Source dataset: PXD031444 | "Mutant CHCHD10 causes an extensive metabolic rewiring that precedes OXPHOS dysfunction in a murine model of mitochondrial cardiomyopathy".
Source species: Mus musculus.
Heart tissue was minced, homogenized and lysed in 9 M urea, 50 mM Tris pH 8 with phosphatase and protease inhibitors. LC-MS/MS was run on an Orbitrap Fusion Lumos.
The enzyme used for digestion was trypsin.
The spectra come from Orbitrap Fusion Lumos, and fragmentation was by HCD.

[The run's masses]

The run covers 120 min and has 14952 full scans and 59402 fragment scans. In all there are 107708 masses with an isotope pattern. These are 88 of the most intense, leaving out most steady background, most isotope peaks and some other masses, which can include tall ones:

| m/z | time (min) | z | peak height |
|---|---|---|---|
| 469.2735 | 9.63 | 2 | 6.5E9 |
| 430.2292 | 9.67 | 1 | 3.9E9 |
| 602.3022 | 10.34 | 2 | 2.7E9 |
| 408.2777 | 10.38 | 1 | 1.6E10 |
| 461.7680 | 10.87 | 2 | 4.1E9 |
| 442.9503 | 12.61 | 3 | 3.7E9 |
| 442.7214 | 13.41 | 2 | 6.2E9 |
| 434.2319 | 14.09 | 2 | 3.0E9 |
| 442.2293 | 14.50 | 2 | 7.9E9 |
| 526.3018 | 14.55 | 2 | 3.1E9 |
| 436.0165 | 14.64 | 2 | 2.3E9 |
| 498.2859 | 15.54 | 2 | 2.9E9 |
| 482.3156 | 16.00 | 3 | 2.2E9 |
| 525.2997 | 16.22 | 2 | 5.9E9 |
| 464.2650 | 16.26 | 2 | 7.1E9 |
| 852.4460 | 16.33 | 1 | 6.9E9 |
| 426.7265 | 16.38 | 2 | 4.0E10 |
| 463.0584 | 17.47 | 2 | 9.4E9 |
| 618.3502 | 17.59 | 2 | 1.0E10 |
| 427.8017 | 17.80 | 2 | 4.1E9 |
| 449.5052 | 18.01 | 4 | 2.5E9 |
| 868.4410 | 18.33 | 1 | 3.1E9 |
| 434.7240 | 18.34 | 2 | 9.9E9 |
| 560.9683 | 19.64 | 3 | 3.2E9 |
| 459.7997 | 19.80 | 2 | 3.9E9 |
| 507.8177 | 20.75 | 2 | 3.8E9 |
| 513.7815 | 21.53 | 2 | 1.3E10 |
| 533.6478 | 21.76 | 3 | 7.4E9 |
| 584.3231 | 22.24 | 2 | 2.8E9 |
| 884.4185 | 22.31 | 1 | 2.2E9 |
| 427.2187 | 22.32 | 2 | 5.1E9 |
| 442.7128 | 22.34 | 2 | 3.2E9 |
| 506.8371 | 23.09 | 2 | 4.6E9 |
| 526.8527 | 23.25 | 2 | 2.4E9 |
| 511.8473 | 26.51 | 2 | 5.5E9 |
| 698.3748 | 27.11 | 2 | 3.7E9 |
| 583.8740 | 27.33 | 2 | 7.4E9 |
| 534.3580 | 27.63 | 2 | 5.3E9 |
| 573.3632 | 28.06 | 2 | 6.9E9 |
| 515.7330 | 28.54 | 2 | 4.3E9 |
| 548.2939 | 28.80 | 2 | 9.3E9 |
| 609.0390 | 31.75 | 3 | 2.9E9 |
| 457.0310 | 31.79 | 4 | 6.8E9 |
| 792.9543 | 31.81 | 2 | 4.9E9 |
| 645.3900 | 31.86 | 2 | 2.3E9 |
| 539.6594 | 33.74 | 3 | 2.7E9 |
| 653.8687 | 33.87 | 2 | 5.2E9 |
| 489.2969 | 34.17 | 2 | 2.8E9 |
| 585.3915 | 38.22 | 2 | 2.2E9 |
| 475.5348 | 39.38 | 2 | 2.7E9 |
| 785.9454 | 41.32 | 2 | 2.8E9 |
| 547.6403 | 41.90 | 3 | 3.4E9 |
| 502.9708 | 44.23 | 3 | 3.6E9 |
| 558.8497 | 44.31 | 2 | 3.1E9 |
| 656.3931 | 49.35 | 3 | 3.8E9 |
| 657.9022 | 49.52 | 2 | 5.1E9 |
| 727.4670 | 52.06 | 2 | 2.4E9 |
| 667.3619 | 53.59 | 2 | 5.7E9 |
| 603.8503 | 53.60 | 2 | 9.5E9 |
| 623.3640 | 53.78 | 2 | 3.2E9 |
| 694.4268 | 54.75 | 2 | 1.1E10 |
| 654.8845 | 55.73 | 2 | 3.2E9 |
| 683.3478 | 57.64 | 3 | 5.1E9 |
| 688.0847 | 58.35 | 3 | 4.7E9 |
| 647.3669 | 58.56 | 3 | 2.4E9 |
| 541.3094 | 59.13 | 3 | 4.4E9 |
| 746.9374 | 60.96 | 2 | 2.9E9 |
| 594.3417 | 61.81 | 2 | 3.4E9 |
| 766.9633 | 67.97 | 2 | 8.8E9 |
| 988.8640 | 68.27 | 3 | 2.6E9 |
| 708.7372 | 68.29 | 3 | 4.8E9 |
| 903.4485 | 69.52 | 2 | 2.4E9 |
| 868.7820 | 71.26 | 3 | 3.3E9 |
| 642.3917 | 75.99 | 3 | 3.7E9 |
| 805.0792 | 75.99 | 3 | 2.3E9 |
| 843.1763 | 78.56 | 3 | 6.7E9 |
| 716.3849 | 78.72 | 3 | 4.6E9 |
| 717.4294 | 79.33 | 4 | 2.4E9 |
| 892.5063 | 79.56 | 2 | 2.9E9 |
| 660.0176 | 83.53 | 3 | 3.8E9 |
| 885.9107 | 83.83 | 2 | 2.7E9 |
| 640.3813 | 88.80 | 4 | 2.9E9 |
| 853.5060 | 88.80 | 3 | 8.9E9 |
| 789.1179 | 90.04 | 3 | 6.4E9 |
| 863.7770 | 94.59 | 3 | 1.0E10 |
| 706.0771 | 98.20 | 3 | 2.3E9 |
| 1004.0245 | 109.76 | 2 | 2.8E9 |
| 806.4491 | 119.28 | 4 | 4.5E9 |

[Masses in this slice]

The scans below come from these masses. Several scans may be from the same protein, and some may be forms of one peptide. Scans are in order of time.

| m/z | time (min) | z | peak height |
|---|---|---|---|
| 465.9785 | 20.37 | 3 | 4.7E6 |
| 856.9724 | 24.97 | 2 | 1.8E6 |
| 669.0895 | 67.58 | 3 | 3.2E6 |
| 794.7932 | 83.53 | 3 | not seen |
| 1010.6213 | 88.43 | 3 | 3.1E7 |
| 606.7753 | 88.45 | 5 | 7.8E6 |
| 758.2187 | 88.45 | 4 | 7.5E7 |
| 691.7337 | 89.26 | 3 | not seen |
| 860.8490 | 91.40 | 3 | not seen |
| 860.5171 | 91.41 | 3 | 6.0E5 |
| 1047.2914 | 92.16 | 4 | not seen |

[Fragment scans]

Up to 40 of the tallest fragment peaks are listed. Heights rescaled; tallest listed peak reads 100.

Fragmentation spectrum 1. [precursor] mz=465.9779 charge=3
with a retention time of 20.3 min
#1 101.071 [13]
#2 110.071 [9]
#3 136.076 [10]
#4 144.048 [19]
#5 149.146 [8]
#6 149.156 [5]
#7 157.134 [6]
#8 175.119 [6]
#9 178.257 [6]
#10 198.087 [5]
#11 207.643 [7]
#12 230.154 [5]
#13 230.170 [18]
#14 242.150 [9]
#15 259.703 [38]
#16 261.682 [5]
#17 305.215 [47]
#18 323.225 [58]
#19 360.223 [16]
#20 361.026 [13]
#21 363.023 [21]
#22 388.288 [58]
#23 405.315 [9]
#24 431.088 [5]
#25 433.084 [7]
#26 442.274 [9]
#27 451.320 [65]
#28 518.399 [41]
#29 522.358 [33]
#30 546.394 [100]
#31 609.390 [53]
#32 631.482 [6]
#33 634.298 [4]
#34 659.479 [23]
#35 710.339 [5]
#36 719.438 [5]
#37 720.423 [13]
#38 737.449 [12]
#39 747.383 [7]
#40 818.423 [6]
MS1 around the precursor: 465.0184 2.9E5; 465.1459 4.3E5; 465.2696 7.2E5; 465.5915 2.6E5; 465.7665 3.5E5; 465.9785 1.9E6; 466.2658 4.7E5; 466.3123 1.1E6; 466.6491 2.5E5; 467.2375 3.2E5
Peak assignments:
- imm Q, 101.071
- internal IQ, 242.150
- y2²⁺, 261.682
- intact tag, 305.215
- y4-H2O²⁺, 360.223
- a1, 405.315
- y1, 451.320
- a2, 518.399
- y2, 522.358
- b2, 546.394
- y3, 609.390
- a3, 631.482
- b3, 659.479
- y4-H2O, 719.438
- y4-NH3, 720.423
- y4, 737.449
Plausible peptides: {"K[TMTpro]IIQSAK[TMTpro]": "75%", "[TMTpro]-KIIQSAK[TMTpro]": "10%", "something unlisted": "15%"}

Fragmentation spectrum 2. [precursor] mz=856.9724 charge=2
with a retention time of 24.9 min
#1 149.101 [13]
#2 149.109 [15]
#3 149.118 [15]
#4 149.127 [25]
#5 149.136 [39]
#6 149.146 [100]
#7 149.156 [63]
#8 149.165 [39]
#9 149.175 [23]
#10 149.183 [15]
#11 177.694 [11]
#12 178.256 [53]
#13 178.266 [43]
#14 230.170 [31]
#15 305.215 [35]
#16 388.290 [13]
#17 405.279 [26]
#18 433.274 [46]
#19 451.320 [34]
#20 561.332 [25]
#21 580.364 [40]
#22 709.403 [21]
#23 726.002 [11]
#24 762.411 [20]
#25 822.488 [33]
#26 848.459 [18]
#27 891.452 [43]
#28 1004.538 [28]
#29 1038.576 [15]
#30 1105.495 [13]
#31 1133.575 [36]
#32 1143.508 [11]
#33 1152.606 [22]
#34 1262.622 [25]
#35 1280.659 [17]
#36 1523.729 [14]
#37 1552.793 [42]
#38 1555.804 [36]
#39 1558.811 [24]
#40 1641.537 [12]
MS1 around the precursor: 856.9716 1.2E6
Peak assignments:
- intact tag, 305.215
- a1, 405.279
- b1, 433.274
- y1, 451.320
- b2, 561.332
- y2, 580.364
- y3, 709.403
- b4, 762.411
- y4, 822.488
- p-NH3²⁺, 848.459
- b5, 891.452
- b6, 1004.538
- y6, 1038.576
- b7, 1133.575
- y7, 1152.606
- b8, 1262.622
- y8, 1280.659
Plausible peptides: {"[TMTpro]-QQNSELEEK[TMTpro]": "99%"}

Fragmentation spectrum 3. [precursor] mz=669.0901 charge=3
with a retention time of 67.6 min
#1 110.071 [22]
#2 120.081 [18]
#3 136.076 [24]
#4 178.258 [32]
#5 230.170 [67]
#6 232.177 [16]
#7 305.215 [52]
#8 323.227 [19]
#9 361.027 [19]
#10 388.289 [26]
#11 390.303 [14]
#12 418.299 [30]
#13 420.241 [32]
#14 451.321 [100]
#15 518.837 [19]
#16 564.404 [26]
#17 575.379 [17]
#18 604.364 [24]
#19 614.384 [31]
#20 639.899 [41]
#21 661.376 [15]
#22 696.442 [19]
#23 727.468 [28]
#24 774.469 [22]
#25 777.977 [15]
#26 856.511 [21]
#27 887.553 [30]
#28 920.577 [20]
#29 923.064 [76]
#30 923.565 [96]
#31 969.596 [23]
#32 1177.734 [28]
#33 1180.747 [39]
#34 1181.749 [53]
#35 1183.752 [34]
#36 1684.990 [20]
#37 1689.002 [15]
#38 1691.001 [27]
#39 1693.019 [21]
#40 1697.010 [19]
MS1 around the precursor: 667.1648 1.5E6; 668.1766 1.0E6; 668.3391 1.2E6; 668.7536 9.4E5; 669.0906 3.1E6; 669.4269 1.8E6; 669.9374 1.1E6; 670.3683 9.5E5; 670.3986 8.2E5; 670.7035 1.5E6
Peak assignments:
- imm Y, 136.076
- intact tag, 305.215
- b1, 420.241
- y1, 451.321
- b4²⁺, 518.837
- b5²⁺, 575.379
- b3, 604.364
- y2, 614.384
- b6²⁺, 639.899
- b7²⁺, 696.442
- y3, 727.468
- b8²⁺, 777.977
- y4, 856.511
- y5, 969.596
Plausible peptides: {"[TMTpro]-DALK[TMTpro]LELYK[TMTpro]": "99%"}

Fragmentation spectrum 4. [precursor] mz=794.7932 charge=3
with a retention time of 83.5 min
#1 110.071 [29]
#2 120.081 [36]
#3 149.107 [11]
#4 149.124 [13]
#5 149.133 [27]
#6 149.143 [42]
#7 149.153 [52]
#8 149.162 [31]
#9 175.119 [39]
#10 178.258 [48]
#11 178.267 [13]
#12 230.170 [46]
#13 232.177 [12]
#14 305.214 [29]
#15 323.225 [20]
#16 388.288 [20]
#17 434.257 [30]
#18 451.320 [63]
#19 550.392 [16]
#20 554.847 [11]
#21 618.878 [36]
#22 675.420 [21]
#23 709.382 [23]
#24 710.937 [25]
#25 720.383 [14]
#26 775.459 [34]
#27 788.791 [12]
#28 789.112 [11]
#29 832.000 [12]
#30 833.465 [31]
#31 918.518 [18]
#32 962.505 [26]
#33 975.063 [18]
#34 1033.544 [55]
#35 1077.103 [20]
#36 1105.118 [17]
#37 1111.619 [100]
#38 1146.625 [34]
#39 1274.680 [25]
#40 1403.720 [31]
Peak assignments:
- imm F, 120.081
- y1, 175.119
- intact tag, 305.214
- b1, 434.257
- b4²⁺, 554.847
- b5²⁺, 618.878
- b6²⁺, 675.420
- b7²⁺, 710.937
- y6, 720.383
- b8²⁺, 775.459
- p-H2O³⁺, 788.791
- p-NH3³⁺, 789.112
- b9²⁺, 832.000
- y7, 833.465
- y13²⁺, 918.518
- y8, 962.505
- y14²⁺, 975.063
- y9, 1033.544
- y10, 1146.625
- y11, 1274.680
- y12, 1403.720
Plausible peptides: {"[TMTpro]-ELK[TMTpro]EQLAELQNGFVR": "99%"}

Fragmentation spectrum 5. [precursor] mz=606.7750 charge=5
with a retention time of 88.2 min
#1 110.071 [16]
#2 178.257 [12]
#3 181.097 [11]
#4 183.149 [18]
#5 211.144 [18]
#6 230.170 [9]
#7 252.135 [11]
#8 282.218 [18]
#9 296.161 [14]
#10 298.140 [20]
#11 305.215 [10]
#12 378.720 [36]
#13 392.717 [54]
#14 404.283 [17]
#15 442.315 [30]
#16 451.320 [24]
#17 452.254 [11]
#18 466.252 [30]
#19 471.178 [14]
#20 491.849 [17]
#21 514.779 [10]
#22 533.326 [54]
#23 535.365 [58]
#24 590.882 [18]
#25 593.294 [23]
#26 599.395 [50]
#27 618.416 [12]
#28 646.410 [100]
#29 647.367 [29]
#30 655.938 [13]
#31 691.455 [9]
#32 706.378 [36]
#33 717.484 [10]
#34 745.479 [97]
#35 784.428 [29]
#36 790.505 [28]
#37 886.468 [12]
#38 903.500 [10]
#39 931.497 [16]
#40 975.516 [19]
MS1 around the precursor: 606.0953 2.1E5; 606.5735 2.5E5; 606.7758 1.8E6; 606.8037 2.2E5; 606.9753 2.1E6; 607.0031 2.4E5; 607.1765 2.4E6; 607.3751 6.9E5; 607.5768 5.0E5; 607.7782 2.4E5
Peak assignments:
- internal IP-CO, 183.149
- internal IP, 211.144
- internal PPT, 296.161
- internal PAE, 298.140
- intact tag, 305.215
- b1, 404.283
- y2²⁺, 442.315
- y1, 451.320
- y3²⁺, 491.849
- b2, 533.326
- y4²⁺, 535.365
- y5-NH3²⁺, 590.882
- internal PPTPAE, 593.294
- y5²⁺, 599.395
- a3, 618.416
- b3, 646.410
- y6²⁺, 655.938
- y7²⁺, 691.455
- a4, 717.484
- b4, 745.479
- y9²⁺, 790.505
Plausible peptides: {"[TMTpro]-VELVPPTPAEIPTAIQSVK[TMTpro]K[TMTpro]": "99%"}

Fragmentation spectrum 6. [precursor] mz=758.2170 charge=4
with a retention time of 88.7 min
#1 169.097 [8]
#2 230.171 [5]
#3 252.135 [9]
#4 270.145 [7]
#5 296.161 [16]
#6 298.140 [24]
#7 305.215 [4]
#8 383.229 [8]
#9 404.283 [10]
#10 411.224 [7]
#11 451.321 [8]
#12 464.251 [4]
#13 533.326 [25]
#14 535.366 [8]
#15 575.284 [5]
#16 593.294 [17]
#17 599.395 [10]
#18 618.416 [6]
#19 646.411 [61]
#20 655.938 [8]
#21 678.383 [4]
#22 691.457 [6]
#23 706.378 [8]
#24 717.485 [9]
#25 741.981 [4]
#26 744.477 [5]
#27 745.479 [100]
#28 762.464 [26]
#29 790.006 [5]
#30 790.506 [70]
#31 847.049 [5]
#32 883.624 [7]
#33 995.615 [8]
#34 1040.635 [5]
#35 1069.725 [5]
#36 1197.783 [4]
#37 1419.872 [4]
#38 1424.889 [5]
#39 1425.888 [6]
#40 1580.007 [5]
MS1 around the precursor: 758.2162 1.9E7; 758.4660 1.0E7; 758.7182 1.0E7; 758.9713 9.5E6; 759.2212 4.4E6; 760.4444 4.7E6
The same neutral mass as scan 5, at another charge. Recurring here: that scan's b3, b4, y1, y4²⁺, y5²⁺, y6²⁺, y7²⁺ and y9²⁺.
Peak assignments:
- internal PA, 169.097
- internal TPA-H2O, 252.135
- internal TPA, 270.145
- internal PPT, 296.161
- internal PAE, 298.140
- intact tag, 305.215
- internal IPTA, 383.229
- b1, 404.283
- internal PAEI, 411.224
- y1, 451.321
- internal PPTPA, 464.251
- b2, 533.326
- y4²⁺, 535.366
- internal PPTPAE, 593.294
- y5²⁺, 599.395
- a3, 618.416
- b3, 646.411
- y6²⁺, 655.938
- y7²⁺, 691.457
- a4, 717.485
- y8²⁺, 741.981
- b4, 745.479
- y16³⁺, 762.464
- y9²⁺, 790.506
- y10²⁺, 847.049
- y2, 883.624
- y13²⁺, 995.615
- b7, 1040.635
- y4, 1069.725
- y5, 1197.783
- y9, 1580.007
Plausible peptides: {"[TMTpro]-VELVPPTPAEIPTAIQSVK[TMTpro]K[TMTpro]": "99%"}

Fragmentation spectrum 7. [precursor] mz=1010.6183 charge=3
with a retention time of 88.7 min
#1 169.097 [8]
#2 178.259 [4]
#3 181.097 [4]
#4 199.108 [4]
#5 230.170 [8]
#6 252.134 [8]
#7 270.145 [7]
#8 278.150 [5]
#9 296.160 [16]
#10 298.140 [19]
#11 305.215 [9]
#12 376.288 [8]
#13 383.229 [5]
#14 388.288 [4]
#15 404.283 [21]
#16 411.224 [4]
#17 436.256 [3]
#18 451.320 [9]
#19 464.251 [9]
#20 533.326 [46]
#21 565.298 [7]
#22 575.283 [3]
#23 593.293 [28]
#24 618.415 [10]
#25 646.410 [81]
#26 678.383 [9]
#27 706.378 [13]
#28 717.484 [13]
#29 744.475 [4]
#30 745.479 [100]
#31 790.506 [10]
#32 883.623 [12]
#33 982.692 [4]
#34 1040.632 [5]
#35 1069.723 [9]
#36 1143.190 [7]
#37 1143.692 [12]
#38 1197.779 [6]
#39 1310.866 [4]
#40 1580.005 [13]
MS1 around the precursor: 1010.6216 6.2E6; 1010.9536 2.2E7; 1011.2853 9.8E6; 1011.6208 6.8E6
Same neutral mass as scan 5, at another charge. Recurring here: that scan's b1, b2, b3, b4, y1 and y9²⁺.
Peak assignments:
- internal PA, 169.097
- internal PT-H2O, 181.097
- internal PT, 199.108
- internal TPA-H2O, 252.134
- internal TPA, 270.145
- internal PPT-H2O, 278.150
- internal PPT, 296.160
- internal PAE, 298.140
- intact tag, 305.215
- a1, 376.288
- internal IPTA, 383.229
- b1, 404.283
- internal PAEI, 411.224
- y1, 451.320
- internal PPTPA, 464.251
- b2, 533.326
- internal PPTPAE, 593.293
- a3, 618.415
- b3, 646.410
- a4, 717.484
- b4, 745.479
- y9²⁺, 790.506
- y2, 883.623
- y3, 982.692
- b7, 1040.632
- y4, 1069.723
- y16²⁺, 1143.190
- y16²⁺ iso1, 1143.692
- y5, 1197.779
- y6, 1310.866
- y9, 1580.005
Plausible peptides: {"[TMTpro]-VELVPPTPAEIPTAIQSVK[TMTpro]K[TMTpro]": "99%"}

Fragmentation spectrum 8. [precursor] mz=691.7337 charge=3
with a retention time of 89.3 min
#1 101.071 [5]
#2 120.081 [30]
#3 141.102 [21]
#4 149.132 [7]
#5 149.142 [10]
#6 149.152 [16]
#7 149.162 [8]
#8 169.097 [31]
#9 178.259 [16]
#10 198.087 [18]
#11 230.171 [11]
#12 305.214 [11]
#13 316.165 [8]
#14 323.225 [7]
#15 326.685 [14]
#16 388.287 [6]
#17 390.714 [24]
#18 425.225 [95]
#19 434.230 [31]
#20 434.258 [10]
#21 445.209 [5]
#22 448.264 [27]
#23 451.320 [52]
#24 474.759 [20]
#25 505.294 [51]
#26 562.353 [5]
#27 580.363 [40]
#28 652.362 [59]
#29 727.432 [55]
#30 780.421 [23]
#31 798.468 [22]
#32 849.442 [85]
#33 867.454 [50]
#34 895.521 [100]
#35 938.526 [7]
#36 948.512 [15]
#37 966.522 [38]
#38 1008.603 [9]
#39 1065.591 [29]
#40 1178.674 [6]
Peak assignments:
- imm Q, 101.071
- imm F, 120.081
- internal PA-CO, 141.102
- internal PA, 169.097
- intact tag, 305.214
- internal PAF, 316.165
- b1, 434.258
- internal PAFE, 445.209
- y5²⁺, 448.264
- y1, 451.320
- b2, 505.294
- y2-H2O, 562.353
- y2, 580.363
- b3, 652.362
- y3, 727.432
- b4, 780.421
- y4, 798.468
- b5-H2O, 849.442
- b5, 867.454
- y5, 895.521
- a6, 938.526
- b6-H2O, 948.512
- b6, 966.522
- y6, 1008.603
- b7, 1065.591
- b8, 1178.674
Plausible peptides: {"[TMTpro]-EAFQSVVLPAFEK[TMTpro]": "99%"}

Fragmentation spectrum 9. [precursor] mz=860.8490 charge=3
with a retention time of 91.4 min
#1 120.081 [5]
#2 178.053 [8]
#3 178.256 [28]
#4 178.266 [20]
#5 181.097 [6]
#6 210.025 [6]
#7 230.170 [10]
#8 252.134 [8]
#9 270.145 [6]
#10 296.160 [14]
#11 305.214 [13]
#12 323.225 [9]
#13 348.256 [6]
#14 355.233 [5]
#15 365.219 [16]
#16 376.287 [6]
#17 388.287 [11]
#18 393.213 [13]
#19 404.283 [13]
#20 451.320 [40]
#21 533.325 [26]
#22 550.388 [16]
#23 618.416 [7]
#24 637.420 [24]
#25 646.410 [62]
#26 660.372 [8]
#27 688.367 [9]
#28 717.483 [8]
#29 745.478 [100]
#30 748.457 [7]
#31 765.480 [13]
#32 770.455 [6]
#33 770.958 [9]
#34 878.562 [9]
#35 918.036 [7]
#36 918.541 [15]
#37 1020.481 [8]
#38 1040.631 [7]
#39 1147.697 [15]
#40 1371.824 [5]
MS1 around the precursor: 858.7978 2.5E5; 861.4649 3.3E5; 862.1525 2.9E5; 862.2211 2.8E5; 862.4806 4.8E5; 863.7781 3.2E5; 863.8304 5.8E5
Peak assignments: -
Plausible peptides: no reliable match

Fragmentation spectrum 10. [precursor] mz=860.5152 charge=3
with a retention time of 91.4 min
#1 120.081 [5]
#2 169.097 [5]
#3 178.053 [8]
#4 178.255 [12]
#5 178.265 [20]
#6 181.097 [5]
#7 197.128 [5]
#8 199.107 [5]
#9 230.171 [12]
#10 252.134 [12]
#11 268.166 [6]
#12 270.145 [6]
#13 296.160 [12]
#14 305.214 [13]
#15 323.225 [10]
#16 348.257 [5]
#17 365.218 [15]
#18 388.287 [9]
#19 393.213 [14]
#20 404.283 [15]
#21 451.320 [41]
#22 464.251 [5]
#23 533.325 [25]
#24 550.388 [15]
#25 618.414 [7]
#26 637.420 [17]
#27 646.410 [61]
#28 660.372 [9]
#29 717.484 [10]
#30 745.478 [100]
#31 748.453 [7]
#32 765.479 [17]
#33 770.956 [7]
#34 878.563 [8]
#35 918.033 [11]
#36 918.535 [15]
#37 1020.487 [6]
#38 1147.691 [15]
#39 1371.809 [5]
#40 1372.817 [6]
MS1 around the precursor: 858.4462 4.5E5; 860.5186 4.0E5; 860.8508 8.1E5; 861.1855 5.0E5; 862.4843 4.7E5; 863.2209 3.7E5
Compared with scan 7, the neutral mass is about 450.31 Da lighter. The peaks in common include scan 7's b1, b2, b3, b4 and y1. Moved by the same mass, divided by the ion's charge: scan 7's y16²⁺ to 918.033 (y15²⁺ here).
Peak assignments:
- internal PA, 169.097
- internal PT-H2O, 181.097
- internal VP, 197.128
- internal PT, 199.107
- internal TPA-H2O, 252.134
- internal TPA, 270.145
- internal PPT, 296.160
- intact tag, 305.214
- internal PPTP, 393.213
- b1, 404.283
- y1, 451.320
- internal PPTPA, 464.251
- b2, 533.325
- y2, 550.388
- a3, 618.414
- y3, 637.420
- b3, 646.410
- a4, 717.484
- b4, 745.478
- y4-NH3, 748.453
- y4, 765.479
- y5, 878.563
- y15²⁺, 918.033
- y15²⁺ iso1, 918.535
- y8, 1147.691
- y10, 1371.809
- y10 iso1, 1372.817
Plausible peptides: {"[TMTpro]-VELVPPTPAE[Dehydrated]IPTAIQSVK[TMTpro]": "55%", "[TMTpro]-VELVPPT[Dehydrated]PAEIPTAIQSVK[TMTpro]": "30%", "something unlisted": "15%"}

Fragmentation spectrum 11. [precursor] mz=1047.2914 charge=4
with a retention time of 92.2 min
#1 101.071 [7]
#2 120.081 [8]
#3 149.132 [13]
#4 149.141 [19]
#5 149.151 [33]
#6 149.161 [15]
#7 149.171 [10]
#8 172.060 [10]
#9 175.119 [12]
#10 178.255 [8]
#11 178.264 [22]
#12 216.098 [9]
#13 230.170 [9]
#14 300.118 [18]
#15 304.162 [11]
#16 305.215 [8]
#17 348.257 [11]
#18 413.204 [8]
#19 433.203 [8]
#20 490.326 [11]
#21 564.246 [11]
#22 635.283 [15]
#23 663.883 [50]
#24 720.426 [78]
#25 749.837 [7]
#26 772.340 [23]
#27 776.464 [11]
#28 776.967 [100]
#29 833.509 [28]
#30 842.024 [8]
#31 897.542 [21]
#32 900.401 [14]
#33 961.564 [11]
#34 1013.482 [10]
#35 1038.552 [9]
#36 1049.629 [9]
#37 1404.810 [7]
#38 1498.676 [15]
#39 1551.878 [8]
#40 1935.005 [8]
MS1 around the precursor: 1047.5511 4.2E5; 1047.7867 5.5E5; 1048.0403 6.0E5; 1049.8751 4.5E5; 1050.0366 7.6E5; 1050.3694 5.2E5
Peak assignments:
- imm Q, 101.071
- imm F, 120.081
- y1, 175.119
- internal SQ, 216.098
- y2, 304.162
- intact tag, 305.215
- y3, 433.203
- b3²⁺, 490.326
- y4, 564.246
- y5, 635.283
- b6²⁺, 663.883
- b7²⁺, 720.426
- y13²⁺, 749.837
- y6, 772.340
- b8²⁺, 776.967
- b9²⁺, 833.509
- b10²⁺, 897.542
- y7, 900.401
- b11²⁺, 961.564
- y8, 1013.482
- y13, 1498.676
Plausible peptides: {"[TMTpro]-K[TMTpro]LEMSELLLQQFSSQSSAAGGNEQLQHAMEER with an M+1 precursor": "98%"}

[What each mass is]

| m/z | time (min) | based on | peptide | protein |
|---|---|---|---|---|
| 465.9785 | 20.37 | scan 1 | K[TMTpro]IIQSAK[TMTpro] (uncertain) | Atp5mg, if the peptide is right |
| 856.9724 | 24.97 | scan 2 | [TMTpro]-QQNSELEEK[TMTpro] | Golga2 |
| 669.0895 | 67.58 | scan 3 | [TMTpro]-DALK[TMTpro]LELYK[TMTpro] | Golga2 |
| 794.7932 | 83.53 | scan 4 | [TMTpro]-ELK[TMTpro]EQLAELQNGFVR | Golga2 |
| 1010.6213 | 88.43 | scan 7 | [TMTpro]-VELVPPTPAEIPTAIQSVK[TMTpro]K[TMTpro] | Atp5mg |
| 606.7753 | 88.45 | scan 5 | [TMTpro]-VELVPPTPAEIPTAIQSVK[TMTpro]K[TMTpro] | Atp5mg |
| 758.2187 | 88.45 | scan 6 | [TMTpro]-VELVPPTPAEIPTAIQSVK[TMTpro]K[TMTpro] | Atp5mg |
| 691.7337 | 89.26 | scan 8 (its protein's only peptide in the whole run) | [TMTpro]-EAFQSVVLPAFEK[TMTpro] | Edc4 (rests on one peptide) |
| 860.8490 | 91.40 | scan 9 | unknown | - |
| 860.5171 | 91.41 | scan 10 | [TMTpro]-VELVPPTPAE[Dehydrated]IPTAIQSVK[TMTpro] (site uncertain) | Atp5mg |
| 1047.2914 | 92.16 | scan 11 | [TMTpro]-K[TMTpro]LEMSELLLQQFSSQSSAAGGNEQLQHAMEER with an M+1 precursor | Golga2 |

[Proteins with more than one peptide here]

- Scans 2, 3, 4 and 11: 4 peptides of Golgin subfamily A member 2 (Golga2, Q921M4). These scans cover residues 294-302, 312-320, 341-372 and 544-558 of its 999 residues.
- Scans 5, 6, 7 and 10: 2 peptides of ATP synthase F(0) complex subunit g, mitochondrial (Atp5mg, Q9CPQ8). These scans cover residues 36-55 of its 103 residues. Scan 1 may belong here too.